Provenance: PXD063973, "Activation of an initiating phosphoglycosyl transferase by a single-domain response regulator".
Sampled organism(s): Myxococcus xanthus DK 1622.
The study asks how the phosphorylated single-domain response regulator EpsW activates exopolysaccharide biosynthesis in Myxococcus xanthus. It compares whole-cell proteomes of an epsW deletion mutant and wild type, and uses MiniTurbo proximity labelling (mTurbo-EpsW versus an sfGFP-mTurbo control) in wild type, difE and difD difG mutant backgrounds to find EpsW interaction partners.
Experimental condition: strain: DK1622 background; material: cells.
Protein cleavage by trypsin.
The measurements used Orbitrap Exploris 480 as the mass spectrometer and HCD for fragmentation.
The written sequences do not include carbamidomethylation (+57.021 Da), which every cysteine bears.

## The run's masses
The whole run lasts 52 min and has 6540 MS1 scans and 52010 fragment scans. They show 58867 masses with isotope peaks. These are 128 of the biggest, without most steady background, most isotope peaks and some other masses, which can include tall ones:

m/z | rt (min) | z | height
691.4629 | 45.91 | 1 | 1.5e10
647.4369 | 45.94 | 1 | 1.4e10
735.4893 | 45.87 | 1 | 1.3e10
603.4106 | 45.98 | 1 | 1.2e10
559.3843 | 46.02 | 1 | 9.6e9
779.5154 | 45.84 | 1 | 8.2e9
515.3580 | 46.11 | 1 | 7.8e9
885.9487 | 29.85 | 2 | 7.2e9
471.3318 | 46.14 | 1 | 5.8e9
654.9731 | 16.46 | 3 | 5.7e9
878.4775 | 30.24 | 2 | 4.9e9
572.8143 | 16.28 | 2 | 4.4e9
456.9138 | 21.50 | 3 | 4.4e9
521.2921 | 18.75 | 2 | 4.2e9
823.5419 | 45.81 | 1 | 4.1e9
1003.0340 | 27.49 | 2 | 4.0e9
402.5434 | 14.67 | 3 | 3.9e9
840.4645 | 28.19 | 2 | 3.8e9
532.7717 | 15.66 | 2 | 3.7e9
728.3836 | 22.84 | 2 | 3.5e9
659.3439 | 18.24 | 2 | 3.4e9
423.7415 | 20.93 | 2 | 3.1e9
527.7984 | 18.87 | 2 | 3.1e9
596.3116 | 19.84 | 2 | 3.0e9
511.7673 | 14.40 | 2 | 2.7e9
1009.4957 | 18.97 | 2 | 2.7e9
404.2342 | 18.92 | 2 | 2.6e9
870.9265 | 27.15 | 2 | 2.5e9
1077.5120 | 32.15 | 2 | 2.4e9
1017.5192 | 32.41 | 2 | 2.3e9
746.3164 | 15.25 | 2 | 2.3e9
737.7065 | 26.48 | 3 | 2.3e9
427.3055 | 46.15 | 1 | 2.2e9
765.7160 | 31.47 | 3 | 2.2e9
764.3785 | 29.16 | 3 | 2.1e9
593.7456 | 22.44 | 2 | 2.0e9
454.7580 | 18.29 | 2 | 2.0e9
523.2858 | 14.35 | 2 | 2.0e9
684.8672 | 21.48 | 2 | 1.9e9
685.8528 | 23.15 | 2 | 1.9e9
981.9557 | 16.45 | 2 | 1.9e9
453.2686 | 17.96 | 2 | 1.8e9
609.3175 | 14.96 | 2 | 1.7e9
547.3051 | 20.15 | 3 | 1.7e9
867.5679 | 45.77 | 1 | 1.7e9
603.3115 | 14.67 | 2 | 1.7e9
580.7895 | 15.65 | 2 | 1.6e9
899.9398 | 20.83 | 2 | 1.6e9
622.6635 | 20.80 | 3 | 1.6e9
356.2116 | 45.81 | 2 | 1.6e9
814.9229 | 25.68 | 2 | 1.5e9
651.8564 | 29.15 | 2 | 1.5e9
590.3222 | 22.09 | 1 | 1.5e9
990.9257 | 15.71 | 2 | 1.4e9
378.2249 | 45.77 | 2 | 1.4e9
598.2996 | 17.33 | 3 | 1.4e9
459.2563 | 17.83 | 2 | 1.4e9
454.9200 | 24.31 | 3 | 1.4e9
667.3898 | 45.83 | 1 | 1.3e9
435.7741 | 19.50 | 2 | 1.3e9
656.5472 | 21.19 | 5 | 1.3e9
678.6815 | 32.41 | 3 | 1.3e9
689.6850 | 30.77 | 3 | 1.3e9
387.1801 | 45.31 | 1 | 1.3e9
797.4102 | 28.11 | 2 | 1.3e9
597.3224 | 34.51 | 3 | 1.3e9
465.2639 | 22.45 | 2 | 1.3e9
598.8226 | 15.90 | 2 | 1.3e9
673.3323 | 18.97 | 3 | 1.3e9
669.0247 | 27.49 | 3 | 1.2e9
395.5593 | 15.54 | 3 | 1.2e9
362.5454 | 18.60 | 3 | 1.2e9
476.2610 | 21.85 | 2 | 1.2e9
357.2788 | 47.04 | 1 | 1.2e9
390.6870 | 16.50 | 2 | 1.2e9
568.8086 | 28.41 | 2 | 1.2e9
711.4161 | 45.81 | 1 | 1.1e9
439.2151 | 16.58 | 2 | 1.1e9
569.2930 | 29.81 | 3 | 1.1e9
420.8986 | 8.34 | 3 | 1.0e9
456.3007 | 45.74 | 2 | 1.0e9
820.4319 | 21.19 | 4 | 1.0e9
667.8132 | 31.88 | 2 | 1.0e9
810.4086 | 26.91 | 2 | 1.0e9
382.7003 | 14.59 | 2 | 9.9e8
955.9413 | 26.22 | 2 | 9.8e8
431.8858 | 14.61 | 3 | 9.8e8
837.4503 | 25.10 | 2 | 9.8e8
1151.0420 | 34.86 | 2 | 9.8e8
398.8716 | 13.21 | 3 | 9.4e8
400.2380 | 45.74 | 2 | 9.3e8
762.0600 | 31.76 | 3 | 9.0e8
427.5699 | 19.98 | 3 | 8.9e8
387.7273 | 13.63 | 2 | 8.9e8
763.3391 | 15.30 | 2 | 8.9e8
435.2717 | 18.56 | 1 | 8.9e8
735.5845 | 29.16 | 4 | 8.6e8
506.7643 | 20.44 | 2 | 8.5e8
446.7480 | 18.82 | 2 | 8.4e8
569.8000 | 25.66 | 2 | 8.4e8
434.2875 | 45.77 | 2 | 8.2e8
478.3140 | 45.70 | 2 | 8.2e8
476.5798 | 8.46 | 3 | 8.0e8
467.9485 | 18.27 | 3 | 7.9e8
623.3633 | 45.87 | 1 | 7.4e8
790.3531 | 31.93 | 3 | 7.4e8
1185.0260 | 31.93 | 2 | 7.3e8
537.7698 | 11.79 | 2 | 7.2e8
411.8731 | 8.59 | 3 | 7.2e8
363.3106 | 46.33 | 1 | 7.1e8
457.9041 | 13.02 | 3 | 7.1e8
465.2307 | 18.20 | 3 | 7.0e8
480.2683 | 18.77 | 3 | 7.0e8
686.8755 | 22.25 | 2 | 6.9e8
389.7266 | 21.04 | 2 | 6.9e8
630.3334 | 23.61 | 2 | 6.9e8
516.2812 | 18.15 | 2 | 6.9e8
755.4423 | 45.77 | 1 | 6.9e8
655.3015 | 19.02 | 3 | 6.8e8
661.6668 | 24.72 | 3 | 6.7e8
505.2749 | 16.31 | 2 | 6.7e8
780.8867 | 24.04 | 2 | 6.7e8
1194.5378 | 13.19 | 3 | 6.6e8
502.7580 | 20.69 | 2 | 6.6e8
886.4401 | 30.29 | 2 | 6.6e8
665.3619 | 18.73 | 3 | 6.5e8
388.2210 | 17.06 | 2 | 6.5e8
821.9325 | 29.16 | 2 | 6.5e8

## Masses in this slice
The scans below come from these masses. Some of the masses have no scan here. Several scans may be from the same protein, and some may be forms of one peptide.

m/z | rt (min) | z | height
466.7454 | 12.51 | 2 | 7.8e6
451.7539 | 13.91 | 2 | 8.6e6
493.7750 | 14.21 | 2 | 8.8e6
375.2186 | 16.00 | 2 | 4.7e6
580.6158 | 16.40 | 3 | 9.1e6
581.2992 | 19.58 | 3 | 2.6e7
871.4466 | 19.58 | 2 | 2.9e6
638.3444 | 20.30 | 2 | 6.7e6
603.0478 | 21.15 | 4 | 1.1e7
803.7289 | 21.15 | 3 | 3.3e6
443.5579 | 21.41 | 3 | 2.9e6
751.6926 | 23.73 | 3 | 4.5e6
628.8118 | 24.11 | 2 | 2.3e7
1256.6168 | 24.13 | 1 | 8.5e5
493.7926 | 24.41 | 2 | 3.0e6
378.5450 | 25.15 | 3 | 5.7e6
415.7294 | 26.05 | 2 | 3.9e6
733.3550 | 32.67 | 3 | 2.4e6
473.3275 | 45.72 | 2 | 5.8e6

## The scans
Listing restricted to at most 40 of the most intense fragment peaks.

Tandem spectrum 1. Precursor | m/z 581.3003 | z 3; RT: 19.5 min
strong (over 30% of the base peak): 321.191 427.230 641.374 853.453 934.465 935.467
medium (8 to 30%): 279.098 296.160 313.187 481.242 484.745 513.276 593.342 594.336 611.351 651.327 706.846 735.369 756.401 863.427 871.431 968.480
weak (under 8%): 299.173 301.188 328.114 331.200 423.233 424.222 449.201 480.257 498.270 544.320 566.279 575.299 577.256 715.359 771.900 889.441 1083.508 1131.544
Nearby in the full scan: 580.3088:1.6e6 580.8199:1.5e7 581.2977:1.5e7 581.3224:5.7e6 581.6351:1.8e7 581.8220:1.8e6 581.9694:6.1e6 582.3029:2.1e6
Candidates:
1. QALQGLYDPDPSRPGK | 0.99
Protein: Polyketide synthase type I (MXAN_4300, Q1D4E8)
Ions assigned: y3 at 301.188, y5 at 544.320, y6 at 641.374, y6++ at 321.191, y7 at 756.401, y8 at 853.453, y8++ at 427.230, y9 at 968.480, y9++ at 484.745, y10 at 1131.544, y10++ at 566.279, y12++ at 651.327, y13++ at 715.359, y14++ at 771.900, b3 at 313.187, b5 at 498.270, b6 at 611.351, b8 at 889.441, y13-NH3++ at 706.846, b3-NH3 at 296.160, b4-H2O at 423.233, b4-NH3 at 424.222, b5-H2O at 480.257, b5-NH3 at 481.242, b6-H2O at 593.342, b8-H2O at 871.431, b10-H2O at 1083.508, precursor-H2O+++ at 575.299, int(YD) at 279.098, int(LQG) at 299.173, int(DPD) at 328.114, int(GLYD) at 449.201
Likely co-fragmented peptide: LIAQGFEASPK, charge 2, m/z 580.82; its peaks: y3 at 331.200, y7 at 735.369, y8 at 863.427, y9 at 934.465

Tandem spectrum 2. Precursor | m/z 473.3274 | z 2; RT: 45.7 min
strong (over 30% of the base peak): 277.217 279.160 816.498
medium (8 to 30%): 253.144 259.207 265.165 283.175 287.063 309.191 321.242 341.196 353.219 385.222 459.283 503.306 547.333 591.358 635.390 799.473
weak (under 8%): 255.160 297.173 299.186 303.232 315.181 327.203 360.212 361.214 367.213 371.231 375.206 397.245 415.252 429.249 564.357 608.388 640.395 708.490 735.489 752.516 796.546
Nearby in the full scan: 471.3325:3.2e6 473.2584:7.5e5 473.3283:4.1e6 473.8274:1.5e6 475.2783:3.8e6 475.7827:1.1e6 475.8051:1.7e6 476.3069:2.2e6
Candidates: unidentified

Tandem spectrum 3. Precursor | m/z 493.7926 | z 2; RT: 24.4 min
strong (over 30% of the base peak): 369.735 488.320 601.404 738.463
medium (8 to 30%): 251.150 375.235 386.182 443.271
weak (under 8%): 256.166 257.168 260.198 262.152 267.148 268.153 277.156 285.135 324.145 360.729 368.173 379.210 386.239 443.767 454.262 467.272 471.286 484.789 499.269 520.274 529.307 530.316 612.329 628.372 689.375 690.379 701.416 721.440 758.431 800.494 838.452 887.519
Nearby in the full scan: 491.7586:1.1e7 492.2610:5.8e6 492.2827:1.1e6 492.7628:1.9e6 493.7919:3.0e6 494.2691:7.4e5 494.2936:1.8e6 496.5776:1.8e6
Candidates:
1. TFHLLLSR | 0.99
Protein: Iron-containing redox enzyme family protein (MXAN_5957, Q1CZS9)
Ions assigned: y2 at 262.152, y3 at 375.235, y4 at 488.320, y5 at 601.404, y6 at 738.463, y6++ at 369.735, y7++ at 443.271, b3 at 386.182, b4 at 499.269, y6-NH3 at 721.440, y6-H2O++ at 360.729, b3-H2O at 368.173, precursor-H2O++ at 484.789, int(HL) at 251.150, int(FH) at 285.135

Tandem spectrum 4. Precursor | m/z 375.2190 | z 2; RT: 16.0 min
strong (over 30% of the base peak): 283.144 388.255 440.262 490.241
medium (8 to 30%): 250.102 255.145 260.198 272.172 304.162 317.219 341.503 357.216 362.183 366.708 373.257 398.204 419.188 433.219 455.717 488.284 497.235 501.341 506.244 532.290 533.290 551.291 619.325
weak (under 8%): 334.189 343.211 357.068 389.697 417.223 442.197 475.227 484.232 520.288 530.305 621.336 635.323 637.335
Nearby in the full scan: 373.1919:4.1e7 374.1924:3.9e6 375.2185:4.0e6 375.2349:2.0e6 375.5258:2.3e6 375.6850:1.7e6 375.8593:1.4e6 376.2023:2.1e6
Candidates:
1. (-17.03)-QHIAGLK | 0.98
Protein: Iron-containing redox enzyme family protein (MXAN_5957, Q1CZS9)
Ions assigned: y2 at 260.198, y3 at 317.219, y4 at 388.255, y5 at 501.341, b3 at 362.183, b4 at 433.219, b5 at 490.241, a3 at 334.189, precursor-NH3++ at 366.708

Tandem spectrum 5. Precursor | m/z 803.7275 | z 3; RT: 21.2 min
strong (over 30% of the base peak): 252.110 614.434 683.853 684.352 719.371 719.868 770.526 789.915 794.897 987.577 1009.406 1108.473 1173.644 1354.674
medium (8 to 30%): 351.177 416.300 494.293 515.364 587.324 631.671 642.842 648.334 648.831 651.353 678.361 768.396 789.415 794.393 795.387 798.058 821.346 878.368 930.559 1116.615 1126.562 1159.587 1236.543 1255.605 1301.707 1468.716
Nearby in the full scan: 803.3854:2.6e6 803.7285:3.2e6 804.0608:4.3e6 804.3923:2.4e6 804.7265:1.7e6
Candidates:
1. TFDRDADGMVQGEGCGVVVLKR | 0.99
Protein: Polyketide synthase type I (MXAN_4300, Q1D4E8)
Ions assigned: y3 at 416.300, y4 at 515.364, y5 at 614.434, y7 at 770.526, y8 at 930.559, y9 at 987.577, y9++ at 494.293, y10 at 1116.615, y11 at 1173.644, y11++ at 587.324, y12 at 1301.707, y12++ at 651.353, b7 at 821.346, b8 at 878.368, b9 at 1009.406, b10 at 1108.473, b11 at 1236.543, y12-NH3++ at 642.842, precursor-NH3+++ at 798.058

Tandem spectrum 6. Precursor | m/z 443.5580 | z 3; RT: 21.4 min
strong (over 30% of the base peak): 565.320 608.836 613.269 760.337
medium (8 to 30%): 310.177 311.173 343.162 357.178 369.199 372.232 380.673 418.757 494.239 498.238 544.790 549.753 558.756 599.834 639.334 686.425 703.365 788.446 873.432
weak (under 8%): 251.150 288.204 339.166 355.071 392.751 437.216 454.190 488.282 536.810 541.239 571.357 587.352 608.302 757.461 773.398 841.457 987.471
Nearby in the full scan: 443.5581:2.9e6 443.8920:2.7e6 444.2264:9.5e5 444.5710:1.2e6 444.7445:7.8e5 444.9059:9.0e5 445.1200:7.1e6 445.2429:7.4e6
Candidates:
1. LVENIFDEHGR | 0.99
Protein: Iron-containing redox enzyme family protein (MXAN_5957, Q1CZS9)
Ions assigned: y3 at 369.199, y4 at 498.238, y5 at 613.269, y6 at 760.337, y6++ at 380.673, y7 at 873.432, y7++ at 437.216, y8 at 987.471, y8++ at 494.239, y9++ at 558.756, y10++ at 608.302, y9-H2O++ at 549.753, int(ENI-H2O) at 339.166, int(VEN) at 343.162, int(ENI) at 357.178

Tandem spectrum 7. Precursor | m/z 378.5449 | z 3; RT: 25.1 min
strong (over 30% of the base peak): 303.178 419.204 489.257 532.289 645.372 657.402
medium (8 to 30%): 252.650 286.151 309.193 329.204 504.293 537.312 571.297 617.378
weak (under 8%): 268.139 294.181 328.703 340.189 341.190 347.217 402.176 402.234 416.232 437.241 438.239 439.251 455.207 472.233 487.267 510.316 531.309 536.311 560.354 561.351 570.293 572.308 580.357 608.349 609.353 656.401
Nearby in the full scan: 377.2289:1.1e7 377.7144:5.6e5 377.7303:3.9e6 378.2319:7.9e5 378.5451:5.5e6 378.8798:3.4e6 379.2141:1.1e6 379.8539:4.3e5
Candidates:
1. FRDLLWGAR | 0.99
Protein: Polyketide synthase type I (MXAN_4300, Q1D4E8)
Ions assigned: y3 at 303.178, y4 at 489.257, b3 at 419.204, b4 at 532.289, b5 at 645.372, b6++ at 416.232, y3-NH3 at 286.151, y4-NH3 at 472.233, b3-NH3 at 402.176, a4 at 504.293, a5 at 617.378

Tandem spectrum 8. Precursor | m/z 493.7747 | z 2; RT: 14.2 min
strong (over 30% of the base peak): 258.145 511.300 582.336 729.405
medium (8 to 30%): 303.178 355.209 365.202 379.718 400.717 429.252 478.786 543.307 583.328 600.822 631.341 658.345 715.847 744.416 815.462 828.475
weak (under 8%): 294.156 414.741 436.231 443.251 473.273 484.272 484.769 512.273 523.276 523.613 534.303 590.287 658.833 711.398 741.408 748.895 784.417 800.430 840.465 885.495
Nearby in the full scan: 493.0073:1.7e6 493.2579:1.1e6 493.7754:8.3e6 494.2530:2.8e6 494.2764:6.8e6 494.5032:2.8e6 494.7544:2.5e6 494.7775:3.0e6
Candidates:
1. TGVFAGVHAK | 0.99
Protein: Polyketide synthase type I (MXAN_4300, Q1D4E8)
Ions assigned: y3 at 355.209, y5 at 511.300, y6 at 582.336, y7 at 729.405, y8 at 828.475, y8++ at 414.741, y9 at 885.495, y9++ at 443.251, b3 at 258.145, precursor-H2O++ at 484.769, int(GVH) at 294.156

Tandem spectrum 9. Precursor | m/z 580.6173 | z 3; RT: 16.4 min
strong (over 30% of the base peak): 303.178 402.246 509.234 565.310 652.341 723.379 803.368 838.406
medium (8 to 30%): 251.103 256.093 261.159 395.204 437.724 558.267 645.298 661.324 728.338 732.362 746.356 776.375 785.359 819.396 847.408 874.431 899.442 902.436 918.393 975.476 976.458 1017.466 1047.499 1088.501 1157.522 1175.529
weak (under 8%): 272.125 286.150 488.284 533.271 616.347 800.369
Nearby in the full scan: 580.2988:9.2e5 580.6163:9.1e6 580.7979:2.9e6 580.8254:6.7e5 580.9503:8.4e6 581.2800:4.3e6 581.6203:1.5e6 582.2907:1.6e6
Candidates:
1. VSAHYSTGVDASYVAGR | 0.99
Protein: Polyketide synthase type I (MXAN_4300, Q1D4E8)
Ions assigned: y3 at 303.178, y4 at 402.246, y5 at 565.310, y6 at 652.341, y7 at 723.379, y8 at 838.406, b4 at 395.204, b5 at 558.267, b6 at 645.298, b8 at 803.368, b9 at 902.436, b10 at 1017.466, b10++ at 509.234, b11 at 1088.501, b12 at 1175.529, y3-NH3 at 286.150, b7-H2O at 728.338, b8-H2O at 785.359, b12-H2O at 1157.522, int(YS) at 251.103, int(GVD) at 272.125
Likely co-fragmented peptide: IDLSAQGDVSR, charge 2, m/z 580.80; its peaks: y5 at 533.271, y6 at 661.324, y7 at 732.362, y8 at 819.396, b9 at 899.442

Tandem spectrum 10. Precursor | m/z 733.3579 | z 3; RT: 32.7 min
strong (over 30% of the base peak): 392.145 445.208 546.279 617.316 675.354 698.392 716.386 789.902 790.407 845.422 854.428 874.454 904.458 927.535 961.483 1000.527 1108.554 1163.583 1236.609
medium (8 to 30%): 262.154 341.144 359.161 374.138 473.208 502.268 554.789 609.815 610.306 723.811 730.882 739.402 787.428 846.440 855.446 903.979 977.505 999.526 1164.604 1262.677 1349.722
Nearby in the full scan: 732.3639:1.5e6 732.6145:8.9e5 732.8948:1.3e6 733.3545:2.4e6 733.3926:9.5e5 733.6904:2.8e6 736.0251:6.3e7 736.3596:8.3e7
Candidates:
1. EDFVETQLQFSSAVAHFSR | 0.99
Protein: Iron-containing redox enzyme family protein (MXAN_5957, Q1CZS9)
Ions assigned: y2 at 262.154, y4 at 546.279, y5 at 617.316, y6 at 716.386, y7 at 787.428, y8 at 874.454, y9 at 961.483, y10 at 1108.554, y10++ at 554.789, y11 at 1236.609, y12 at 1349.722, y12++ at 675.354, y14++ at 789.902, y15++ at 854.428, y17++ at 977.505, b3 at 392.145, y11-H2O++ at 609.815, y11-NH3++ at 610.306, y13-NH3++ at 730.882, y15-H2O++ at 845.422, b3-H2O at 374.138, b4-H2O at 473.208, y14++ iso1 at 790.407

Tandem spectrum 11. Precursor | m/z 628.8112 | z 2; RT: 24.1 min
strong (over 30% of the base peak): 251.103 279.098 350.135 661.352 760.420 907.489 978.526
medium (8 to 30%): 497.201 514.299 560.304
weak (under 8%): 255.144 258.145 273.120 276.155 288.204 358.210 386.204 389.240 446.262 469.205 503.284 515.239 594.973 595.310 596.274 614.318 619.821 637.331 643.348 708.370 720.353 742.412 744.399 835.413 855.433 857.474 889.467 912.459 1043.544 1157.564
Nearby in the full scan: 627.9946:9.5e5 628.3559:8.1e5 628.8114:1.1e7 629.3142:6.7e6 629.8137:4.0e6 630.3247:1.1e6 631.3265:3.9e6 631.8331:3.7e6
Candidates:
1. DYAFVTGGGLEK | 0.99
Protein: Polyketide synthase type I (MXAN_4300, Q1D4E8)
Ions assigned: y2 at 276.155, y3 at 389.240, y4 at 446.262, y5 at 503.284, y6 at 560.304, y7 at 661.352, y8 at 760.420, y9 at 907.489, y10 at 978.526, b2 at 279.098, b3 at 350.135, b4 at 497.201, b5 at 596.274, y2-H2O at 258.145, y8-H2O at 742.412, a2 at 251.103, a4 at 469.205, int(TGGG) at 273.120

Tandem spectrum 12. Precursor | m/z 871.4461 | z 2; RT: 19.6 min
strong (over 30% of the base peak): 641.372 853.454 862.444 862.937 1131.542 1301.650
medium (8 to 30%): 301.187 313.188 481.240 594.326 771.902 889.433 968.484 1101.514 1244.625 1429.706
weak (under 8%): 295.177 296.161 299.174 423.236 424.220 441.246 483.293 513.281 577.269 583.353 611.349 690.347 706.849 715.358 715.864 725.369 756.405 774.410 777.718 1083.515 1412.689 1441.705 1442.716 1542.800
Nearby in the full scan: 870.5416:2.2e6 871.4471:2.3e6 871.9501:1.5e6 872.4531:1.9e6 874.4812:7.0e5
The same neutral mass as scan 1, at another charge and at about the same time. The peaks in common include that scan's y3, y6, y7, y8, y9, y10, y13++ and y14++.
Candidates:
1. QALQGLYDPDPSRPGK | 0.99
Protein: Polyketide synthase type I (MXAN_4300, Q1D4E8)
Ions assigned: y3 at 301.187, y6 at 641.372, y7 at 756.405, y8 at 853.454, y9 at 968.484, y10 at 1131.542, y11 at 1244.625, y12 at 1301.650, y13 at 1429.706, y13++ at 715.358, y14 at 1542.800, y14++ at 771.902, b3 at 313.188, b4 at 441.246, b6 at 611.349, b7 at 774.410, b8 at 889.433, b10 at 1101.514, b13 at 1441.705, y13-NH3 at 1412.689, y13-NH3++ at 706.849, b3-H2O at 295.177, b3-NH3 at 296.161, b4-H2O at 423.236, b4-NH3 at 424.220, b5-NH3 at 481.240, b6-NH3 at 594.326, b10-H2O at 1083.515, a6 at 583.353, precursor-H2O++ at 862.444, precursor-NH3++ at 862.937, int(LQG) at 299.174, y13++ iso1 at 715.864, b13 iso1 at 1442.716

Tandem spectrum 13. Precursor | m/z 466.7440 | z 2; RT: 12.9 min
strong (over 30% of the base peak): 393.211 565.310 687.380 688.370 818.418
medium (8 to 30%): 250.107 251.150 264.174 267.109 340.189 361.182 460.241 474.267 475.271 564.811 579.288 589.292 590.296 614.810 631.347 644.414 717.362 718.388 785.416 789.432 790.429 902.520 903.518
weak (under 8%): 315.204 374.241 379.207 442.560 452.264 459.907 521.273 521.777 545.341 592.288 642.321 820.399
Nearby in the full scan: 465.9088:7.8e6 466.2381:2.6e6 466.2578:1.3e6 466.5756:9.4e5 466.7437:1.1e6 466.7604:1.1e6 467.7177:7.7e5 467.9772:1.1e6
Candidates:
1. FPGGATSPAK | 0.70
2. other | 0.30
Protein: Polyketide synthase type I (MXAN_4300, Q1D4E8), if the peptide is right
Ions assigned: y3 at 315.204, y7 at 631.347, y8 at 688.370, y9 at 785.416, y9++ at 393.211

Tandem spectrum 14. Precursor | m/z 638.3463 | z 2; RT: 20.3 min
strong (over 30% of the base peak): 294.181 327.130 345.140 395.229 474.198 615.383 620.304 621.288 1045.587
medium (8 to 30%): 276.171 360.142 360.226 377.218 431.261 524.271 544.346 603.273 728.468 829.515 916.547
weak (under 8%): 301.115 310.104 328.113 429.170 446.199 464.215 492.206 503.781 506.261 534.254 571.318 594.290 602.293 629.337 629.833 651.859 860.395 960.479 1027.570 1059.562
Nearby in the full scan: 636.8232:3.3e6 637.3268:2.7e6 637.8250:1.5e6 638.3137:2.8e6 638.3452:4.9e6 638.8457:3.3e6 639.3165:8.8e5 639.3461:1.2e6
Candidates:
1. TEESTLAIAGGVK | 0.99
Protein: Polyketide synthase type I (MXAN_4300, Q1D4E8)
Ions assigned: y4 at 360.226, y5 at 431.261, y6 at 544.346, y7 at 615.383, y8 at 728.468, y9 at 829.515, y10 at 916.547, y11 at 1045.587, b3 at 360.142, y11-H2O at 1027.570, precursor-H2O++ at 629.337, precursor-NH3++ at 629.833

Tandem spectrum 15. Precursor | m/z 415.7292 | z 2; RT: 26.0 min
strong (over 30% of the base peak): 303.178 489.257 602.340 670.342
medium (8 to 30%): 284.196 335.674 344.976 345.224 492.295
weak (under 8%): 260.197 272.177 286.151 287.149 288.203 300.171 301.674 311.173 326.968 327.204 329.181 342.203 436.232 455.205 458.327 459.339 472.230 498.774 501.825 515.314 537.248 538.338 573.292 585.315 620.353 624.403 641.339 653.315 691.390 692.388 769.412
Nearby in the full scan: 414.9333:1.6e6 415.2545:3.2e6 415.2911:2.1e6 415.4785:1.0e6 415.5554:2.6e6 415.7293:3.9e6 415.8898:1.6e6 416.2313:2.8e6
Compared with scan 7, the neutral mass is about 303.17 Da lighter. The peaks in common include scan 7's y3 and y4. Shifted by that mass: scan 7's b5 to 342.203 (b3 here).
Candidates:
1. DLLWGAR | 0.95
Protein: Polyketide synthase type I (MXAN_4300, Q1D4E8)
Ions assigned: y3 at 303.178, y4 at 489.257, y5 at 602.340, y5++ at 301.674, b3 at 342.203, y3-NH3 at 286.151, y4-NH3 at 472.230, int(LW-CO) at 272.177, int(LW) at 300.171
Likely co-fragmented peptide: TLKPLAQFGLR, charge 3, m/z 415.26; its peaks: y2 at 288.203, y3 at 345.224, y4 at 492.295, y5 at 620.353, y6 at 691.390

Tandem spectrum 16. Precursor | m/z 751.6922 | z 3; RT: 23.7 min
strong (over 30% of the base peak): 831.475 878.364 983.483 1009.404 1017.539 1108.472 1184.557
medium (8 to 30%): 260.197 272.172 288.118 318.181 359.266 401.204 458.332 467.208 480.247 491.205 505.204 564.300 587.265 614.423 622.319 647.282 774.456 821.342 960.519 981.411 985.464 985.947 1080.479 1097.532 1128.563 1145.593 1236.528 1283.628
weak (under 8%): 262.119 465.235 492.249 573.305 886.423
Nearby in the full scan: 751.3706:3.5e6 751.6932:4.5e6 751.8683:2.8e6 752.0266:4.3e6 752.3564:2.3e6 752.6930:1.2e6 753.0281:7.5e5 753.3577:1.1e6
Compared with scan 5, the neutral mass is about 156.11 Da lighter. The peaks in common include that scan's b7, b8, b9, b10 and b11. Moved by the same mass: that scan's y3 to 260.197 (y2 here), y4 to 359.266 (y3 here), y5 to 458.332 (y4 here), y7 to 614.423 (y6 here), y8 to 774.456 (y7 here).
Candidates:
1. TFDRDADGMVQGEGCGVVVLK | 0.99
Protein: Polyketide synthase type I (MXAN_4300, Q1D4E8)
Ions assigned: y2 at 260.197, y3 at 359.266, y4 at 458.332, y6 at 614.423, y7 at 774.456, y8 at 831.475, y9 at 960.519, y10 at 1017.539, y11 at 1145.593, y11++ at 573.305, b7 at 821.342, b8 at 878.364, b9 at 1009.404, b9++ at 505.204, b10 at 1108.472, b11 at 1236.528, b12++ at 647.282, y11-NH3 at 1128.563, y11-H2O++ at 564.300, a9 at 981.411, a10 at 1080.479
Likely co-fragmented peptide: AFVSNPTYAAGEFK, charge 2, m/z 751.37; its peaks: b3 at 318.181, y4 at 480.247, y6 at 622.319, y9 at 983.483, y10 at 1097.532, y11 at 1184.557, y12 at 1283.628

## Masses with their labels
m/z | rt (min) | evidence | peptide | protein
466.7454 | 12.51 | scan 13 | FPGGATSPAK (uncertain) | Polyketide synthase type I (Q1D4E8), if the peptide is right
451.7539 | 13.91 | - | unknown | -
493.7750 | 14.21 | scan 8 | TGVFAGVHAK | Polyketide synthase type I (Q1D4E8)
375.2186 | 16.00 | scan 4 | (-17.03)-QHIAGLK | Iron-containing redox enzyme family protein (Q1CZS9)
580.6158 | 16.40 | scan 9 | VSAHYSTGVDASYVAGR | Polyketide synthase type I (Q1D4E8)
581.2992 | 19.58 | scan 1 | QALQGLYDPDPSRPGK | Polyketide synthase type I (Q1D4E8)
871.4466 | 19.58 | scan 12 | QALQGLYDPDPSRPGK | Polyketide synthase type I (Q1D4E8)
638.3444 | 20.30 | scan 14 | TEESTLAIAGGVK | Polyketide synthase type I (Q1D4E8)
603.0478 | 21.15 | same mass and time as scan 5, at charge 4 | TFDRDADGMVQGEGCGVVVLKR | Polyketide synthase type I (Q1D4E8)
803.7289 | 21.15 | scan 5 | TFDRDADGMVQGEGCGVVVLKR | Polyketide synthase type I (Q1D4E8)
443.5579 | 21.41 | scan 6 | LVENIFDEHGR | Iron-containing redox enzyme family protein (Q1CZS9)
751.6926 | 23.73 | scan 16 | TFDRDADGMVQGEGCGVVVLK | Polyketide synthase type I (Q1D4E8)
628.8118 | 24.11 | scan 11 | DYAFVTGGGLEK | Polyketide synthase type I (Q1D4E8)
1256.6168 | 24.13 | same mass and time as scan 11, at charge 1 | DYAFVTGGGLEK | Polyketide synthase type I (Q1D4E8)
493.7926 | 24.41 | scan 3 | TFHLLLSR | Iron-containing redox enzyme family protein (Q1CZS9)
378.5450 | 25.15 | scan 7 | FRDLLWGAR | Polyketide synthase type I (Q1D4E8)
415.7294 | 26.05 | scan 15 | DLLWGAR | Polyketide synthase type I (Q1D4E8)
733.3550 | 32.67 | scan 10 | EDFVETQLQFSSAVAHFSR | Iron-containing redox enzyme family protein (Q1CZS9)
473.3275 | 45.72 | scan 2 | unknown | -

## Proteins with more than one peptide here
- Scans 1, 5, 7, 8, 9, 11, 12, 14, 15 and 16: 9 peptides of Polyketide synthase type I (MXAN_4300, Q1D4E8). These scans cover residues 59-67, 78-93, 153-191, 225-237 and 262-283 of its 1422 residues. Scan 13 may belong here too.
- Scans 3, 4, 6 and 10: 4 peptides of Iron-containing redox enzyme family protein (MXAN_5957, Q1CZS9). These scans cover residues 14-20, 42-60, 78-88 and 98-105 of its 235 residues.